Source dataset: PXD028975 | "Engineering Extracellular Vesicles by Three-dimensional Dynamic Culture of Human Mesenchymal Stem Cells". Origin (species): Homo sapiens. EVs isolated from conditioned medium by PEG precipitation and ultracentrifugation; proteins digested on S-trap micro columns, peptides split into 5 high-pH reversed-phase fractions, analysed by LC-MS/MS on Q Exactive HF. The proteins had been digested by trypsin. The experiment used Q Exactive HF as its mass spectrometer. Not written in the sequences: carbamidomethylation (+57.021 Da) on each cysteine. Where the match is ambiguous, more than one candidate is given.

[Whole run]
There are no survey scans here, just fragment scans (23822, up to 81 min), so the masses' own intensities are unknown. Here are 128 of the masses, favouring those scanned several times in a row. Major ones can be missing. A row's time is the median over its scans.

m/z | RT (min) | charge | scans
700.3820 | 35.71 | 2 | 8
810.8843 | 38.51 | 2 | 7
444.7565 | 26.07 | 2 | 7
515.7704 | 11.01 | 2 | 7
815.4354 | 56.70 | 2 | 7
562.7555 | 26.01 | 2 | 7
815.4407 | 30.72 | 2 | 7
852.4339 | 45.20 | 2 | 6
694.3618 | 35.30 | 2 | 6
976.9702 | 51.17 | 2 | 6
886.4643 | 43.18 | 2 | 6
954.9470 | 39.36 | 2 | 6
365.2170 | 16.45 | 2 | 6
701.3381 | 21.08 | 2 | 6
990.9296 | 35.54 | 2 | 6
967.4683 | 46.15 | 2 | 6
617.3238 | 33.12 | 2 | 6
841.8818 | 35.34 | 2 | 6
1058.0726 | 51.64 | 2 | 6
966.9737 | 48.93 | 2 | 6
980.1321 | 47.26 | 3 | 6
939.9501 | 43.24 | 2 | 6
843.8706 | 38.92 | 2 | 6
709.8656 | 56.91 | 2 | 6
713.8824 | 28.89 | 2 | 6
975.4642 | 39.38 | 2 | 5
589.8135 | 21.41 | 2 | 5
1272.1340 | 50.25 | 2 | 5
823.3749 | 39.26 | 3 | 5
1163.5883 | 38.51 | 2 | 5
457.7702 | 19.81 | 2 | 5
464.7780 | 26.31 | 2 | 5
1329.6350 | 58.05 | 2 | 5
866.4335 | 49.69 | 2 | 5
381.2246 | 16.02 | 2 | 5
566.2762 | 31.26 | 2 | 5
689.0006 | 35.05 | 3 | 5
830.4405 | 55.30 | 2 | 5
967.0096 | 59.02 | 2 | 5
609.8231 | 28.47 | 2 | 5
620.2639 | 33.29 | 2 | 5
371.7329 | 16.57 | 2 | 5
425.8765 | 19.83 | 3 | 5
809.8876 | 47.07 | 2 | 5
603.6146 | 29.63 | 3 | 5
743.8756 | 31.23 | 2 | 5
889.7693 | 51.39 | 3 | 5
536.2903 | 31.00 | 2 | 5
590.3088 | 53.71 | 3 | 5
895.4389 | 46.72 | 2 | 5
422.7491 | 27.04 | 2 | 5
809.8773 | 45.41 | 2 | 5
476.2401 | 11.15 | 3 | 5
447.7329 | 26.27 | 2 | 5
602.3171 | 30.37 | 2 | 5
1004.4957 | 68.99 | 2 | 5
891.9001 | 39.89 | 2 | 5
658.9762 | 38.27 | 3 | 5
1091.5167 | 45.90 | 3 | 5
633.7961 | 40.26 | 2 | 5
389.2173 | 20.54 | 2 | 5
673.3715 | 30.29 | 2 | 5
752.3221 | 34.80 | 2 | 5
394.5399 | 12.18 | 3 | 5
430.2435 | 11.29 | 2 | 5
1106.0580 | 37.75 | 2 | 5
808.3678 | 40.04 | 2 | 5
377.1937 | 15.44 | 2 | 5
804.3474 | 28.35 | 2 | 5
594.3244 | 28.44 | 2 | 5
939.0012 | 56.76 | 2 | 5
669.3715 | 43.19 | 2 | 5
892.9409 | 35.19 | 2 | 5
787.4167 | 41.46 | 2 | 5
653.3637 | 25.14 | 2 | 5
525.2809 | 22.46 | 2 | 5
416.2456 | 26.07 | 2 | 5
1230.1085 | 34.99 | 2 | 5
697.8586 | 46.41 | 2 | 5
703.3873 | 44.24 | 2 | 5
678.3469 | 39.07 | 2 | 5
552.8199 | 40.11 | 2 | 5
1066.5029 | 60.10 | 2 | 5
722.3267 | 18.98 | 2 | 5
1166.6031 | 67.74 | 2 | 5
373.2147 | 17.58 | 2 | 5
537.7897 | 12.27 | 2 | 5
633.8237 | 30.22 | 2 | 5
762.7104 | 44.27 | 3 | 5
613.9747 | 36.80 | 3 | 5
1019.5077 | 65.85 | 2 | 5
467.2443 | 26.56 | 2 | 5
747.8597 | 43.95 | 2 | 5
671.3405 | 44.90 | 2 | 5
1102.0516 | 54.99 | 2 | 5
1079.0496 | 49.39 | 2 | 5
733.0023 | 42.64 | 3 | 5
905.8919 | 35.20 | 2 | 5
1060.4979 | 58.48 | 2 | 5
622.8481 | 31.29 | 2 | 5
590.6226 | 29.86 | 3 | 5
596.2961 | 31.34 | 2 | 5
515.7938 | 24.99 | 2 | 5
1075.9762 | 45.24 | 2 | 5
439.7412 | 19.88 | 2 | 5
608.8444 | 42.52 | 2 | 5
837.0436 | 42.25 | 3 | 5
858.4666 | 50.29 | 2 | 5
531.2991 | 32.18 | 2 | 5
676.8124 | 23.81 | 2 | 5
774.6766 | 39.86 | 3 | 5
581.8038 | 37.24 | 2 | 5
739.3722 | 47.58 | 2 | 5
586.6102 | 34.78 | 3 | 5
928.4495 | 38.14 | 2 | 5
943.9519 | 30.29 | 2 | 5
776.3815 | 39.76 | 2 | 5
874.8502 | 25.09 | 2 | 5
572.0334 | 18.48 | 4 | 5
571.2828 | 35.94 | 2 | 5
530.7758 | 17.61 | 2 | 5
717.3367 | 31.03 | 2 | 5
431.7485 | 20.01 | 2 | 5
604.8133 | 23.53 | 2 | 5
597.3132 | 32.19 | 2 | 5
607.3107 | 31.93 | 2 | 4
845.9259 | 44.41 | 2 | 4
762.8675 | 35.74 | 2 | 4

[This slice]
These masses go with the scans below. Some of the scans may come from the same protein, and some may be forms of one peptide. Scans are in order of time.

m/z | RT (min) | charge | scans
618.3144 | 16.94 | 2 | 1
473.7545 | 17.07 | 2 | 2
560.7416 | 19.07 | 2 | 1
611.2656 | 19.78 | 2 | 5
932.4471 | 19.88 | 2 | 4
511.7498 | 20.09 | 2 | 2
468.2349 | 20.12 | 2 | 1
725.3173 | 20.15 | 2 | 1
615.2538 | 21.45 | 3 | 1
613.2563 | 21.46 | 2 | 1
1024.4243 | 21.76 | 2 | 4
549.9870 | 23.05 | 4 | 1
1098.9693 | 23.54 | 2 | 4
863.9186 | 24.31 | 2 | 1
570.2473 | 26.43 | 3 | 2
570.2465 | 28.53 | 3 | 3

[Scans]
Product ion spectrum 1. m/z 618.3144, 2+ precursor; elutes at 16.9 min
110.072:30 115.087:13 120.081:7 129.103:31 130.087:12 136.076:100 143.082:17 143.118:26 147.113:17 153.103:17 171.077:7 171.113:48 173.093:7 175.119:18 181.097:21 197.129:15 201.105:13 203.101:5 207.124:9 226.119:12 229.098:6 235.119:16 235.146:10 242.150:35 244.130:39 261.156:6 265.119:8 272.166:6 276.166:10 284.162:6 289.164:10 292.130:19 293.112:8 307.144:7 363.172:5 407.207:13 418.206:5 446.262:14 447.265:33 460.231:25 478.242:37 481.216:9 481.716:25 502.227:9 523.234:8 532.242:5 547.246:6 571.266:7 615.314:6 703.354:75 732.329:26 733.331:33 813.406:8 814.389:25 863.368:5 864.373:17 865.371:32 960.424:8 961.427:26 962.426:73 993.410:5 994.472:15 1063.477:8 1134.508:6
What it could be:
#1 AAVYQPQPHPQ (0.99)
Matched peaks: [(110.072, "imm(H)"), (115.087, "a2+"), (136.076, "imm(Y)"), (143.082, "b2+"), (226.119, "y2-H2O+"), (242.150, "b3+"), (244.130, "y2+"), (460.231, "y4-H2O+"), (478.242, "y4+"), (703.354, "y6+"), (814.389, "y7-NH3+"), (994.472, "y8+")]

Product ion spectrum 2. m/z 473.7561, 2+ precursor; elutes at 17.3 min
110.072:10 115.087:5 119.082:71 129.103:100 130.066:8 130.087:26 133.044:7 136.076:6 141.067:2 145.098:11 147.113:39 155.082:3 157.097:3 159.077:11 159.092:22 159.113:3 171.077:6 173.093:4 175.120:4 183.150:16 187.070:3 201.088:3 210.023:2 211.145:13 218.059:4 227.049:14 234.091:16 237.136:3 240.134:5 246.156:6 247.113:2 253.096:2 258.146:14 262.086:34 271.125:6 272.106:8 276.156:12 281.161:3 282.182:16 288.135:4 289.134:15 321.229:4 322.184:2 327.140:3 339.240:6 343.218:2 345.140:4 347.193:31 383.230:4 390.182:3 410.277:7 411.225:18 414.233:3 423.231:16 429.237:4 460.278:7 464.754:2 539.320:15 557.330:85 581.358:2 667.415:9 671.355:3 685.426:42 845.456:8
What it could be:
#1 TCKPIAEK (0.99)
Matched peaks: [(129.103, "y1-H2O+"), (130.087, "y1-NH3+"), (133.044, "imm(C(cam))"), (147.113, "y1+"), (173.093, "internal AE-CO"), (183.150, "internal PI-CO"), (201.088, "internal AE"), (211.145, "internal PI"), (234.091, "a2+"), (258.146, "y2-H2O+"), (262.086, "b2+"), (276.156, "y2+"), (282.182, "internal PIA"), (289.134, "internal CK"), (339.240, "internal KPI"), (343.218, "y6++"), (347.193, "y3+"), (390.182, "b3+"), (410.277, "internal KPIA"), (411.225, "internal PIAE"), (423.231, "y7++"), (460.278, "y4+"), (464.754, "precursor-H2O++"), (539.320, "y5-H2O+"), (557.330, "y5+"), (667.415, "y6-H2O+"), (671.355, "b6+"), (685.426, "y6+"), (845.456, "y7+")]

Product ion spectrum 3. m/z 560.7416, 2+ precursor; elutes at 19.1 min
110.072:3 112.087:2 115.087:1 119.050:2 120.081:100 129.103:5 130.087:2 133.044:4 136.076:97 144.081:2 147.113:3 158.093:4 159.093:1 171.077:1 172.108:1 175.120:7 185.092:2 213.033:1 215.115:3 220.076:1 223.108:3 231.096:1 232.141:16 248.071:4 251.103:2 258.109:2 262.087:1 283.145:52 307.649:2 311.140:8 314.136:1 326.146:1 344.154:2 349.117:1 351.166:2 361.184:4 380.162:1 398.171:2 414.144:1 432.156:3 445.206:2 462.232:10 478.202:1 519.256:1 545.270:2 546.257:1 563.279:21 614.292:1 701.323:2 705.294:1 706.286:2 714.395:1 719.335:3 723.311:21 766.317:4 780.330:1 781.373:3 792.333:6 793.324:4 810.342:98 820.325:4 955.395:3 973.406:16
What it could be:
#1 FYSCTTEGR (0.99)
Matched peaks: [(112.087, "imm(R-NH3)"), (120.081, "imm(F)"), (133.044, "imm(C(cam))"), (136.076, "imm(Y)"), (158.093, "y1-NH3+"), (175.120, "y1+"), (215.115, "y2-NH3+"), (220.076, "internal SC-CO"), (223.108, "y4-NH3++"), (231.096, "internal TE"), (232.141, "y2+"), (248.071, "internal SC"), (251.103, "internal YS"), (262.087, "internal CT"), (283.145, "a2+"), (311.140, "b2+"), (344.154, "y3-NH3+"), (349.117, "internal SCT"), (361.184, "y3+"), (380.162, "b3-H2O+"), (398.171, "b3+"), (445.206, "y4-NH3+"), (462.232, "y4+"), (478.202, "y8-H2O++"), (545.270, "y5-H2O+"), (546.257, "y5-NH3+"), (563.279, "y5+"), (705.294, "y6-H2O+"), (706.286, "y6-NH3+"), (723.311, "y6+"), (792.333, "y7-H2O+"), (793.324, "y7-NH3+"), (810.342, "y7+"), (955.395, "y8-H2O+"), (973.406, "y8+")]

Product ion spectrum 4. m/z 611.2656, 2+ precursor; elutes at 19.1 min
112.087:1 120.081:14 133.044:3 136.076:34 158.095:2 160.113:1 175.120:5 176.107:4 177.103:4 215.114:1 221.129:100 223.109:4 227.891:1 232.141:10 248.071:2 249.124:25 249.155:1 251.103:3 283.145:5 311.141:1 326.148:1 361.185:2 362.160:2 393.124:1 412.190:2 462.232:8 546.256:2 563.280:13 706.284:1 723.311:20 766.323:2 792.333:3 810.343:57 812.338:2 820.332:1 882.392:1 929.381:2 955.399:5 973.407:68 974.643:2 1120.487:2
Against scan 3, this peptide measures about 101.05 Da heavier. Recurring here: that scan's y1+, y2+, y3+, y4+, y5+, y6+, y7+ and y8+. Moved by the same mass: that scan's b2+ to 412.190 (b3+ here).
What it could be:
#1 TFYSCTTEGR (0.99)
Matched peaks: [(112.087, "imm(R-NH3)"), (120.081, "imm(F)"), (133.044, "imm(C(cam))"), (136.076, "imm(Y)"), (158.095, "y1-NH3+"), (175.120, "y1+"), (215.114, "y2-NH3+"), (221.129, "a2+"), (223.109, "internal YS-CO"), (232.141, "y2+"), (248.071, "internal SC"), (249.124, "b2+"), (251.103, "internal YS"), (283.145, "internal FY-CO"), (311.141, "internal FY"), (361.185, "y3+"), (362.160, "y6++"), (412.190, "b3+"), (462.232, "y4+"), (546.256, "y5-NH3+"), (563.280, "y5+"), (706.284, "y6-NH3+"), (723.311, "y6+"), (792.333, "y7-H2O+"), (810.343, "y7+"), (955.399, "y8-H2O+"), (973.407, "y8+")]

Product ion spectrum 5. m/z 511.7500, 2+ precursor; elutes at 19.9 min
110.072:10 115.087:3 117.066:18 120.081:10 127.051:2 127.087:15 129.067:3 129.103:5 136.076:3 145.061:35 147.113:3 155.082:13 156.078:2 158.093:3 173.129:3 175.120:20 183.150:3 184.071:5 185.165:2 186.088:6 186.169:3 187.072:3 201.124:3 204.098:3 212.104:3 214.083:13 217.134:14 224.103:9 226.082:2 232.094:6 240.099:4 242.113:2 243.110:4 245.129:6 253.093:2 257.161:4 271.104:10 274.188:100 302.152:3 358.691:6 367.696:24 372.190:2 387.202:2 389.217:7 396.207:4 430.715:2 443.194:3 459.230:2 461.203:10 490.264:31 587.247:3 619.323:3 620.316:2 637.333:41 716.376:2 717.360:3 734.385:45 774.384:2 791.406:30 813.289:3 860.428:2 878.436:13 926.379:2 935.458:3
What it could be:
#1 SGSGPFTDVR (0.99)
Matched peaks: [(117.066, "a2+"), (120.081, "imm(F)"), (127.051, "b2-H2O+"), (127.087, "internal GP-CO"), (145.061, "b2+"), (155.082, "internal GP"), (158.093, "y1-NH3+"), (175.120, "y1+"), (204.098, "a3+"), (214.083, "b3-H2O+"), (217.134, "internal PF-CO"), (224.103, "internal SGP-H2O"), (232.094, "b3+"), (242.113, "internal SGP"), (245.129, "internal PF"), (257.161, "y2-NH3+"), (271.104, "b4-H2O+"), (274.188, "y2+"), (302.152, "internal GPF"), (358.691, "y6-H2O++"), (367.696, "y6++"), (372.190, "y3-NH3+"), (387.202, "y7-H2O++"), (389.217, "y3+"), (396.207, "y7++"), (430.715, "y8-H2O++"), (459.230, "y9-H2O++"), (461.203, "internal PFTD"), (490.264, "y4+"), (619.323, "y5-H2O+"), (637.333, "y5+"), (716.376, "y6-H2O+"), (717.360, "y6-NH3+"), (734.385, "y6+"), (774.384, "y7-NH3+"), (791.406, "y7+"), (860.428, "y8-H2O+"), (878.436, "y8+"), (935.458, "y9+")]

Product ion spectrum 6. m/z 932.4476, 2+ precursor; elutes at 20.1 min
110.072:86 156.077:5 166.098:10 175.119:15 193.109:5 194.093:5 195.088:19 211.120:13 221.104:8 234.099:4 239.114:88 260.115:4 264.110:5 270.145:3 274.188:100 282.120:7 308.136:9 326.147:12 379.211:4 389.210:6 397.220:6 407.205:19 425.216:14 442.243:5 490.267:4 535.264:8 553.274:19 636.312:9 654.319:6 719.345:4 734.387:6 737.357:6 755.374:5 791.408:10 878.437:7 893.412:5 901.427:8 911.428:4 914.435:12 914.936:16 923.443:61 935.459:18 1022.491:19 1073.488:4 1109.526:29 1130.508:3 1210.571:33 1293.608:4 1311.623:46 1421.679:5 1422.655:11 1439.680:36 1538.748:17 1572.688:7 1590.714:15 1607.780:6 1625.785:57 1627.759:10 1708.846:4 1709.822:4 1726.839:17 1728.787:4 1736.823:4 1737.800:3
Against scan 5, this peptide measures about 841.40 Da heavier. Recurring here: scan 5's y1+, y2+, y4+, y6+, y7+, y8+ and y9+. Shifted by that mass: scan 5's b3+ to 1073.488 (b11+ here).
What it could be:
#1 HTSVQTTSSGSGPFTDVR (0.99)
Matched peaks: [(110.072, "imm(H)"), (175.119, "y1+"), (211.120, "a2+"), (221.104, "b2-H2O+"), (239.114, "b2+"), (274.188, "y2+"), (308.136, "b3-H2O+"), (326.147, "b3+"), (397.220, "a4+"), (407.205, "b4-H2O+"), (425.216, "b4+"), (490.267, "y4+"), (535.264, "b5-H2O+"), (553.274, "b5+"), (636.312, "b6-H2O+"), (654.319, "b6+"), (734.387, "y6+"), (737.357, "b7-H2O+"), (755.374, "b7+"), (791.408, "y7+"), (878.437, "y8+"), (911.428, "b9-H2O+"), (923.443, "precursor-H2O++"), (935.459, "y9+"), (1022.491, "y10+"), (1073.488, "b11+"), (1109.526, "y11+"), (1130.508, "b12+"), (1210.571, "y12+"), (1293.608, "y13-H2O+"), (1311.623, "y13+"), (1421.679, "y14-H2O+"), (1422.655, "y14-NH3+"), (1439.680, "y14+"), (1538.748, "y15+"), (1572.688, "b16-H2O+"), (1590.714, "b16+"), (1607.780, "y16-H2O+"), (1625.785, "y16+"), (1726.839, "y17+")]

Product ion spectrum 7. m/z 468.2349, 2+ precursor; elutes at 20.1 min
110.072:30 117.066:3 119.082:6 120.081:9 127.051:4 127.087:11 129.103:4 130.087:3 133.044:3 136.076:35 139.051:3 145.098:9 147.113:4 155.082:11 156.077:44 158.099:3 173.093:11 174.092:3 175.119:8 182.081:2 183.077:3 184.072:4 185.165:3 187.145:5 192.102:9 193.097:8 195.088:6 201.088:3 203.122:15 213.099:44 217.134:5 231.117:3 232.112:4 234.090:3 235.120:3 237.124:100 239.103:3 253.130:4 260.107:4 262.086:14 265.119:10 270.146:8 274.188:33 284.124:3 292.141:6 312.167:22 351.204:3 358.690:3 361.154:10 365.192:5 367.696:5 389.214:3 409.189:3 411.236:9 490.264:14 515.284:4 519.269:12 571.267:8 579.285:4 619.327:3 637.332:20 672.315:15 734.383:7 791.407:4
Against scan 5, this peptide measures about 87.03 Da lighter. Recurring here: scan 5's y1+, y2+, y3+, y4+, y5+, y6+, y6++ and y7+.
What it could be:
#1 GSGPFTDVR (0.99)
Matched peaks: [(117.066, "a2+"), (120.081, "imm(F)"), (127.051, "b2-H2O+"), (175.119, "y1+"), (184.072, "b3-H2O+"), (237.124, "y4-NH3++"), (274.188, "y2+"), (358.690, "y6-H2O++"), (367.696, "y6++"), (389.214, "y3+"), (490.264, "y4+"), (619.327, "y5-H2O+"), (637.332, "y5+"), (734.383, "y6+"), (791.407, "y7+")]

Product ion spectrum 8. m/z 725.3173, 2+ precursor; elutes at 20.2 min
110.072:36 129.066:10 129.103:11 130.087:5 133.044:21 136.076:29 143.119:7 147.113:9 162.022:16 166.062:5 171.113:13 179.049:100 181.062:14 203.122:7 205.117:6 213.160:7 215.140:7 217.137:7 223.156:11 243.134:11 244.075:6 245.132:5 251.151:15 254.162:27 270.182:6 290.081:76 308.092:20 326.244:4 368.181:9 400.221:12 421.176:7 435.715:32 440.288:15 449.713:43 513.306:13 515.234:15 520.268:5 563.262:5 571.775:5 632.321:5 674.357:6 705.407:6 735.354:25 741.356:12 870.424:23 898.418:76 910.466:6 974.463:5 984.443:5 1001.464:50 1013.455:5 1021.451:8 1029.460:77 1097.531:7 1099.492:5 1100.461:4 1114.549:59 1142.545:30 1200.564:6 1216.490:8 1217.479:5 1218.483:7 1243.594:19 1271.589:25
What it could be:
#1 RPHETGGYMLEC (0.99)
Matched peaks: [(110.072, "imm(H)"), (133.044, "imm(C(cam))"), (136.076, "imm(Y)"), (179.049, "y1+"), (215.140, "internal LE-CO"), (217.137, "internal ML-CO"), (243.134, "internal LE"), (245.132, "internal ML"), (254.162, "b2+"), (290.081, "y2-H2O+"), (308.092, "y2+"), (368.181, "b7++"), (421.176, "y3+"), (449.713, "b8++"), (515.234, "b9++"), (520.268, "b4+"), (563.262, "b10-NH3++"), (571.775, "b10++"), (735.354, "b7+"), (870.424, "a8+"), (898.418, "b8+"), (1001.464, "a9+"), (1029.460, "b9+"), (1114.549, "a10+"), (1142.545, "b10+"), (1243.594, "a11+"), (1271.589, "b11+")]

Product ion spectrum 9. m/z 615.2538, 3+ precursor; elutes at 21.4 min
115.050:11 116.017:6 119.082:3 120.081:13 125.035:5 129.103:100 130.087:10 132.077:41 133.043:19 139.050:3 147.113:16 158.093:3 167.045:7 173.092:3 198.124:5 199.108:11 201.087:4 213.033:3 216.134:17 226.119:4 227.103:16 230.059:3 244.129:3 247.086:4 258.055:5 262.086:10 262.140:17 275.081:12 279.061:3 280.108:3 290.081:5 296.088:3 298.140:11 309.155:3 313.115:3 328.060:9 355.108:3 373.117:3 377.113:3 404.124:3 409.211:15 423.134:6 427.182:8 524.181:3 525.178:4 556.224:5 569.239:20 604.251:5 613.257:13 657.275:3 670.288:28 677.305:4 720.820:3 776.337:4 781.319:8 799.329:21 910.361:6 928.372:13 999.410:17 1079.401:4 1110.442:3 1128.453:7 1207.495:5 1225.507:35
What it could be:
#1 NCESKPEAEETCFDK (0.99)
Matched peaks: [(120.081, "imm(F)"), (129.103, "y1-H2O+"), (130.087, "y1-NH3+"), (133.043, "imm(C(cam))"), (147.113, "y1+"), (173.092, "internal EA-CO"), (198.124, "internal SK-H2O"), (199.108, "internal PE-CO"), (201.087, "internal EA"), (216.134, "internal SK"), (227.103, "internal PE"), (244.129, "y2-H2O+"), (247.086, "a2+"), (258.055, "b2-NH3+"), (262.086, "internal TC"), (262.140, "y2+"), (275.081, "b2+"), (290.081, "internal CE"), (298.140, "internal PEA"), (377.113, "internal CES"), (404.124, "b3+"), (409.211, "y3+"), (423.134, "internal CFD"), (427.182, "internal PEAE"), (524.181, "internal TCFD"), (556.224, "internal PEAEE"), (569.239, "y4+"), (604.251, "y10-H2O++"), (613.257, "y10++"), (657.275, "internal PEAEET"), (670.288, "y5+"), (677.305, "y11++"), (720.820, "y12++"), (776.337, "y13-H2O++"), (781.319, "y6-H2O+"), (799.329, "y6+"), (910.361, "y7-H2O+"), (928.372, "y7+"), (999.410, "y8+"), (1110.442, "y9-H2O+"), (1128.453, "y9+"), (1207.495, "y10-H2O+"), (1225.507, "y10+")]

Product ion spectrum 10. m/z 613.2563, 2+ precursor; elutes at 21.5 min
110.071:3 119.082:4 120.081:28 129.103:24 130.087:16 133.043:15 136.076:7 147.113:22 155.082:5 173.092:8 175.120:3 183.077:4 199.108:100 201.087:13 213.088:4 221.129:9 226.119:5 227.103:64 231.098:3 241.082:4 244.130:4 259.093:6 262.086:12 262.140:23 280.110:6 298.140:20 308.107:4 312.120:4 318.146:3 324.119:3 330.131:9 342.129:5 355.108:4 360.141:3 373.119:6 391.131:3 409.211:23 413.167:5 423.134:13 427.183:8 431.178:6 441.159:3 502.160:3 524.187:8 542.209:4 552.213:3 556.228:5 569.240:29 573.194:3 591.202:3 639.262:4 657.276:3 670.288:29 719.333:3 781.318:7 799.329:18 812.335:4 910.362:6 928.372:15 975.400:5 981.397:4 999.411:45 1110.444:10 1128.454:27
Against scan 9, this peptide measures about 618.24 Da lighter. Recurring here: scan 9's y2+, y3+, y4+, y5+, y6+, y7+, y8+ and y9+.
What it could be:
#1 PEAEETCFDK (0.99)
Matched peaks: [(120.081, "imm(F)"), (129.103, "y1-H2O+"), (130.087, "y1-NH3+"), (133.043, "imm(C(cam))"), (147.113, "y1+"), (173.092, "internal EA-CO"), (183.077, "internal EA-H2O"), (199.108, "a2+"), (201.087, "internal EA"), (213.088, "internal ET-H2O"), (227.103, "b2+"), (231.098, "internal ET"), (241.082, "internal EE-H2O"), (244.130, "y2-H2O+"), (259.093, "internal EE"), (262.086, "internal TC"), (262.140, "y2+"), (280.110, "internal CF-CO"), (298.140, "b3+"), (308.107, "internal CF"), (312.120, "internal EAE-H2O"), (330.131, "internal EAE"), (342.129, "internal EET-H2O"), (360.141, "internal EET"), (373.119, "internal ETC-H2O"), (391.131, "internal ETC"), (409.211, "y3+"), (423.134, "internal CFD"), (427.183, "b4+"), (431.178, "internal AEET"), (552.213, "y4-NH3+"), (556.228, "b5+"), (569.240, "y4+"), (639.262, "b6-H2O+"), (657.276, "b6+"), (670.288, "y5+"), (781.318, "y6-H2O+"), (799.329, "y6+"), (910.362, "y7-H2O+"), (928.372, "y7+"), (981.397, "y8-H2O+"), (999.411, "y8+"), (1110.444, "y9-H2O+"), (1128.454, "y9+")]

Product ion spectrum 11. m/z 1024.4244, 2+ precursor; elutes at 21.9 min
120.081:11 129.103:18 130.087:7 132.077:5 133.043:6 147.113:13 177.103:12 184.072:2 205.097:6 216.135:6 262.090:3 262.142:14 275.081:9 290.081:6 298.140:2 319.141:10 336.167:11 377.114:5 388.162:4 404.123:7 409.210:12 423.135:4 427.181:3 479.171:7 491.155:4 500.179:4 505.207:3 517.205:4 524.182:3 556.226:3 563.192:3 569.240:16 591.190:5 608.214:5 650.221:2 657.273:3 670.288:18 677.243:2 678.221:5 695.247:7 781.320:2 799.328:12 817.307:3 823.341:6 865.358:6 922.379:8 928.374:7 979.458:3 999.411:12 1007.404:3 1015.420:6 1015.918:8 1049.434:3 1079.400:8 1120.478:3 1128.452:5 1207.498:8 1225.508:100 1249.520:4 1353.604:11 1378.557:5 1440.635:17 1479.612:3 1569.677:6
Against scan 9, this peptide measures about 204.09 Da heavier. Shared peaks include scan 9's y3+, y4+, y5+, y6+, y7+, y8+, y9+ and y10+. Moved by the same mass: that scan's b2+ to 479.171 (b4+ here), b3+ to 608.214 (b5+ here).
What it could be:
#1 GFNCESKPEAEETCFDK (0.99)
Matched peaks: [(120.081, "imm(F)"), (129.103, "y1-H2O+"), (130.087, "y1-NH3+"), (133.043, "imm(C(cam))"), (147.113, "y1+"), (177.103, "a2+"), (205.097, "b2+"), (216.135, "internal SK"), (262.142, "y2+"), (275.081, "internal NC"), (290.081, "internal CE"), (298.140, "internal PEA"), (319.141, "b3+"), (377.114, "internal CES"), (404.123, "internal NCE"), (409.210, "y3+"), (423.135, "internal CFD"), (427.181, "internal PEAE"), (479.171, "b4+"), (491.155, "internal NCES"), (505.207, "internal CESK"), (524.182, "internal TCFD"), (556.226, "internal PEAEE"), (569.240, "y4+"), (591.190, "b5-NH3+"), (608.214, "b5+"), (657.273, "internal PEAEET"), (670.288, "y5+"), (678.221, "b6-NH3+"), (695.247, "b6+"), (781.320, "y6-H2O+"), (799.328, "y6+"), (823.341, "b7+"), (865.358, "y14++"), (922.379, "y15++"), (928.374, "y7+"), (999.411, "y8+"), (1015.420, "precursor-H2O++"), (1015.918, "precursor-NH3++"), (1049.434, "b9+"), (1120.478, "b10+"), (1128.452, "y9+"), (1207.498, "y10-H2O+"), (1225.508, "y10+"), (1249.520, "b11+"), (1353.604, "y11+"), (1378.557, "b12+"), (1440.635, "y12+"), (1479.612, "b13+"), (1569.677, "y13+")]

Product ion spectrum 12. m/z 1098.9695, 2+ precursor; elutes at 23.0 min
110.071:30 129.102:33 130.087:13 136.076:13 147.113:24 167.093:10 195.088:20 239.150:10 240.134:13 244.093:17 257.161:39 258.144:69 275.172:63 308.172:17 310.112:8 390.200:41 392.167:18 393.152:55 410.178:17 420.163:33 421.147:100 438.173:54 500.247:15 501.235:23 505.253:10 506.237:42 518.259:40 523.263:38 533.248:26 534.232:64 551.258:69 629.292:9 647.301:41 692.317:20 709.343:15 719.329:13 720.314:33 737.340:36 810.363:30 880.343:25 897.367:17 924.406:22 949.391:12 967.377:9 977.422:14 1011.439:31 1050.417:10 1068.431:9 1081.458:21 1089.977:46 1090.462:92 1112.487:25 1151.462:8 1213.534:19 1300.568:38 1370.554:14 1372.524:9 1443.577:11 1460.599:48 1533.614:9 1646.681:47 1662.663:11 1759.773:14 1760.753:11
What it could be:
#1 QDGHLWCSTTSNYEQDQK (0.99)
Matched peaks: [(110.071, "imm(H)"), (129.102, "y1-H2O+"), (130.087, "y1-NH3+"), (136.076, "imm(Y)"), (147.113, "y1+"), (167.093, "internal GH-CO"), (195.088, "internal GH"), (244.093, "b2+"), (257.161, "y2-H2O+"), (258.144, "y2-NH3+"), (275.172, "y2+"), (308.172, "internal GHL"), (310.112, "internal DGH"), (390.200, "y3+"), (410.178, "a4+"), (420.163, "b4-H2O+"), (421.147, "b4-NH3+"), (438.173, "b4+"), (500.247, "y4-H2O+"), (501.235, "y4-NH3+"), (518.259, "y4+"), (523.263, "a5+"), (533.248, "b5-H2O+"), (534.232, "b5-NH3+"), (551.258, "b5+"), (629.292, "y5-H2O+"), (647.301, "y5+"), (709.343, "a6+"), (719.329, "b6-H2O+"), (720.314, "b6-NH3+"), (737.340, "b6+"), (810.363, "y6+"), (880.343, "b7-NH3+"), (897.367, "b7+"), (924.406, "y7+"), (967.377, "b8-NH3+"), (977.422, "y16++"), (1011.439, "y8+"), (1068.431, "b9-NH3+"), (1090.462, "precursor-NH3++"), (1112.487, "y9+"), (1213.534, "y10+"), (1300.568, "y11+"), (1370.554, "b12-NH3+"), (1443.577, "y12-NH3+"), (1460.599, "y12+"), (1533.614, "b13-NH3+"), (1646.681, "y13+"), (1662.663, "b14-NH3+"), (1759.773, "y14+")]

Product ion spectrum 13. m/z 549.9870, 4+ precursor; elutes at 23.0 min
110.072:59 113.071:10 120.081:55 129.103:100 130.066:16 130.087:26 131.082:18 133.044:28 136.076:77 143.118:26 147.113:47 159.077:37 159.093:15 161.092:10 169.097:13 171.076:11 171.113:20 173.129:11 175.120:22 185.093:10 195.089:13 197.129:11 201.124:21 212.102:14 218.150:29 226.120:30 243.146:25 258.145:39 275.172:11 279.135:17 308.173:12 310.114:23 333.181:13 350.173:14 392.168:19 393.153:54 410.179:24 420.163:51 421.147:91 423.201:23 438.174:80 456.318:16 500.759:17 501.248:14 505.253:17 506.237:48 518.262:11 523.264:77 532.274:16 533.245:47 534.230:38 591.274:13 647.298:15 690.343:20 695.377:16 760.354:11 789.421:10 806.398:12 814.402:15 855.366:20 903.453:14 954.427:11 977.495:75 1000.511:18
The same neutral mass as scan 12, in a different charge state and at about the same time. The peaks in common include scan 12's b4+, y1+, y2+, y4+ and y5+.
What it could be:
#1 QDGHLWCSTTSNYEQDQK (0.90)
Matched peaks: [(110.072, "imm(H)"), (129.103, "y1-H2O+"), (130.087, "y1-NH3+"), (133.044, "imm(C(cam))"), (136.076, "imm(Y)"), (147.113, "y1+"), (159.093, "imm(W)"), (258.145, "y2-NH3+"), (275.172, "y2+"), (308.173, "internal GHL"), (310.114, "internal DGH"), (410.179, "a4+"), (420.163, "b4-H2O+"), (421.147, "b4-NH3+"), (423.201, "internal DGHL"), (438.174, "b4+"), (518.262, "y4+"), (533.245, "b5-H2O+"), (534.230, "b5-NH3+"), (647.298, "y5+")]

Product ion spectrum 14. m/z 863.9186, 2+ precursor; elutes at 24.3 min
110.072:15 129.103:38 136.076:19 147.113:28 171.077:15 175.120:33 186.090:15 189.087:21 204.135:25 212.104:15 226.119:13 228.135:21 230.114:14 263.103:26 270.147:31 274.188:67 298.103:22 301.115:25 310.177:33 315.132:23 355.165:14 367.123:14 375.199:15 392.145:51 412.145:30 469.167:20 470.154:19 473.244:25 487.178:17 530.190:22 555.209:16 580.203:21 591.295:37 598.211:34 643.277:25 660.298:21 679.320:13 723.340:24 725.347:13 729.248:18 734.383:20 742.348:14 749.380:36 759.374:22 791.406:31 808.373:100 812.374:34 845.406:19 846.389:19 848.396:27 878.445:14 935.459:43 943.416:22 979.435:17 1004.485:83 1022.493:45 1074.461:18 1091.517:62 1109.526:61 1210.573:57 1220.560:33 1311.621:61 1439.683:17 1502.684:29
Relative to scan 6, the neutral mass is about 137.06 Da lighter. Recurring here: that scan's y7+, y8+, y9+, y10+, y11+, y12+, y13+ and y14+. Moved by the same mass: that scan's b3+ to 189.087 (b2+ here).
What it could be:
#1 TSVQTTSSGSGPFTDVR (0.99)
Matched peaks: [(171.077, "b2-H2O+"), (175.120, "y1+"), (189.087, "b2+"), (270.147, "b3-H2O+"), (274.188, "y2+"), (734.383, "y6+"), (791.406, "y7+"), (878.445, "y8+"), (935.459, "y9+"), (1004.485, "y10-H2O+"), (1022.493, "y10+"), (1091.517, "y11-H2O+"), (1109.526, "y11+"), (1210.573, "y12+"), (1311.621, "y13+"), (1439.683, "y14+")]

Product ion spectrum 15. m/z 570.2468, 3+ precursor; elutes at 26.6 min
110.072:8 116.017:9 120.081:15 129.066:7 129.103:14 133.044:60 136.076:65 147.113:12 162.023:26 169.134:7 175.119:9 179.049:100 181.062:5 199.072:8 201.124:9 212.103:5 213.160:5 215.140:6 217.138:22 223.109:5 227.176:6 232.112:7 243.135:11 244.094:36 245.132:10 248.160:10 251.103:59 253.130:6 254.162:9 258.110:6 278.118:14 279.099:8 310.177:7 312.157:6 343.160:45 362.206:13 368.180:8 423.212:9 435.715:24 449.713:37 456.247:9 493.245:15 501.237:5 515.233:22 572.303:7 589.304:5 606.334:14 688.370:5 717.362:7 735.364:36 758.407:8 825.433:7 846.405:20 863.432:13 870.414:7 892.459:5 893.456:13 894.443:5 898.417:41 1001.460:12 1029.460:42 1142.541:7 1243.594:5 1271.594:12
Relative to scan 8, the neutral mass is about 259.10 Da heavier. Shared peaks include that scan's b7++, b8+, b8++, b9+, b9++, b10+, b11+ and y1+.
What it could be:
#1 RPHETGGYMLECVC (0.99)
Matched peaks: [(110.072, "imm(H)"), (133.044, "imm(C(cam))"), (136.076, "imm(Y)"), (179.049, "y1+"), (254.162, "b2+"), (278.118, "y2+"), (368.180, "b7++"), (449.713, "b8++"), (515.233, "b9++"), (735.364, "b7+"), (898.417, "b8+"), (1001.460, "a9+"), (1029.460, "b9+"), (1142.541, "b10+"), (1243.594, "a11+"), (1271.594, "b11+")]

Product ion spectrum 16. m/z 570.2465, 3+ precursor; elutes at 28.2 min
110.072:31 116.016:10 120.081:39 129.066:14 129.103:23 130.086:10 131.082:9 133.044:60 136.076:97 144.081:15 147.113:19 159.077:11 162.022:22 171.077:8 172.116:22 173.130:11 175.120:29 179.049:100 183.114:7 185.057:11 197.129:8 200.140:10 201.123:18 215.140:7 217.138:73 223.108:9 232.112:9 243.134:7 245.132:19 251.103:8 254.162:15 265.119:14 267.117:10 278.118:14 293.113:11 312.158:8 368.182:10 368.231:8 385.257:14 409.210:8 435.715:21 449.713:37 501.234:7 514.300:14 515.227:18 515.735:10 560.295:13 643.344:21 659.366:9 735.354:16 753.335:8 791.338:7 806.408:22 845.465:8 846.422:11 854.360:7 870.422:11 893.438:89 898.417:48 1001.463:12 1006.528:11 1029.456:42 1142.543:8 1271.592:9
Same precursor as scan 15, but 2 min later. Recurring here: that scan's b8+, b8++, b9+, b9++, b10+, b11+, y1+ and y2+.
What it could be:
#1 RPHETGGYMLECVC (0.99)
Matched peaks: [(110.072, "imm(H)"), (133.044, "imm(C(cam))"), (136.076, "imm(Y)"), (179.049, "y1+"), (254.162, "b2+"), (278.118, "y2+"), (368.182, "b7++"), (449.713, "b8++"), (515.227, "b9++"), (735.354, "b7+"), (870.422, "a8+"), (898.417, "b8+"), (1001.463, "a9+"), (1029.456, "b9+"), (1142.543, "b10+"), (1271.592, "b11+")]

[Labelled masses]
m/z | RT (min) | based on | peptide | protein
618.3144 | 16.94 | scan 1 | AAVYQPQPHPQ | FN1
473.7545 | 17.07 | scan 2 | TCKPIAEK | FN1
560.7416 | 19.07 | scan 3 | FYSCTTEGR | FN1
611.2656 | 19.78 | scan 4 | TFYSCTTEGR | FN1
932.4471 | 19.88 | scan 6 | HTSVQTTSSGSGPFTDVR | FN1
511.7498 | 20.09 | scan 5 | SGSGPFTDVR | FN1
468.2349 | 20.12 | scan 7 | GSGPFTDVR | FN1
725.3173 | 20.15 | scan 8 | RPHETGGYMLEC | FN1
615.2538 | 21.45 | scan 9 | NCESKPEAEETCFDK | FN1
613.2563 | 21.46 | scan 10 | PEAEETCFDK | FN1
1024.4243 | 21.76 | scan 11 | GFNCESKPEAEETCFDK | FN1
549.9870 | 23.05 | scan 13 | QDGHLWCSTTSNYEQDQK | FN1
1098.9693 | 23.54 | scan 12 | QDGHLWCSTTSNYEQDQK | FN1
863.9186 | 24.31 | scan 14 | TSVQTTSSGSGPFTDVR | FN1
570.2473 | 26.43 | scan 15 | RPHETGGYMLECVC | FN1
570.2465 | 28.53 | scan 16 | RPHETGGYMLECVC | FN1

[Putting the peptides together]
- Scans 1, 2, 3, 4, 5, 6, 7, 8, 9, 10, 11, 12, 13, 14, 15 and 16: 14 peptides of Fibronectin (FN1, P02751). These scans cover residues 84-100, 156-169, 178-185, 273-301 and 370-397 of its 2477 residues.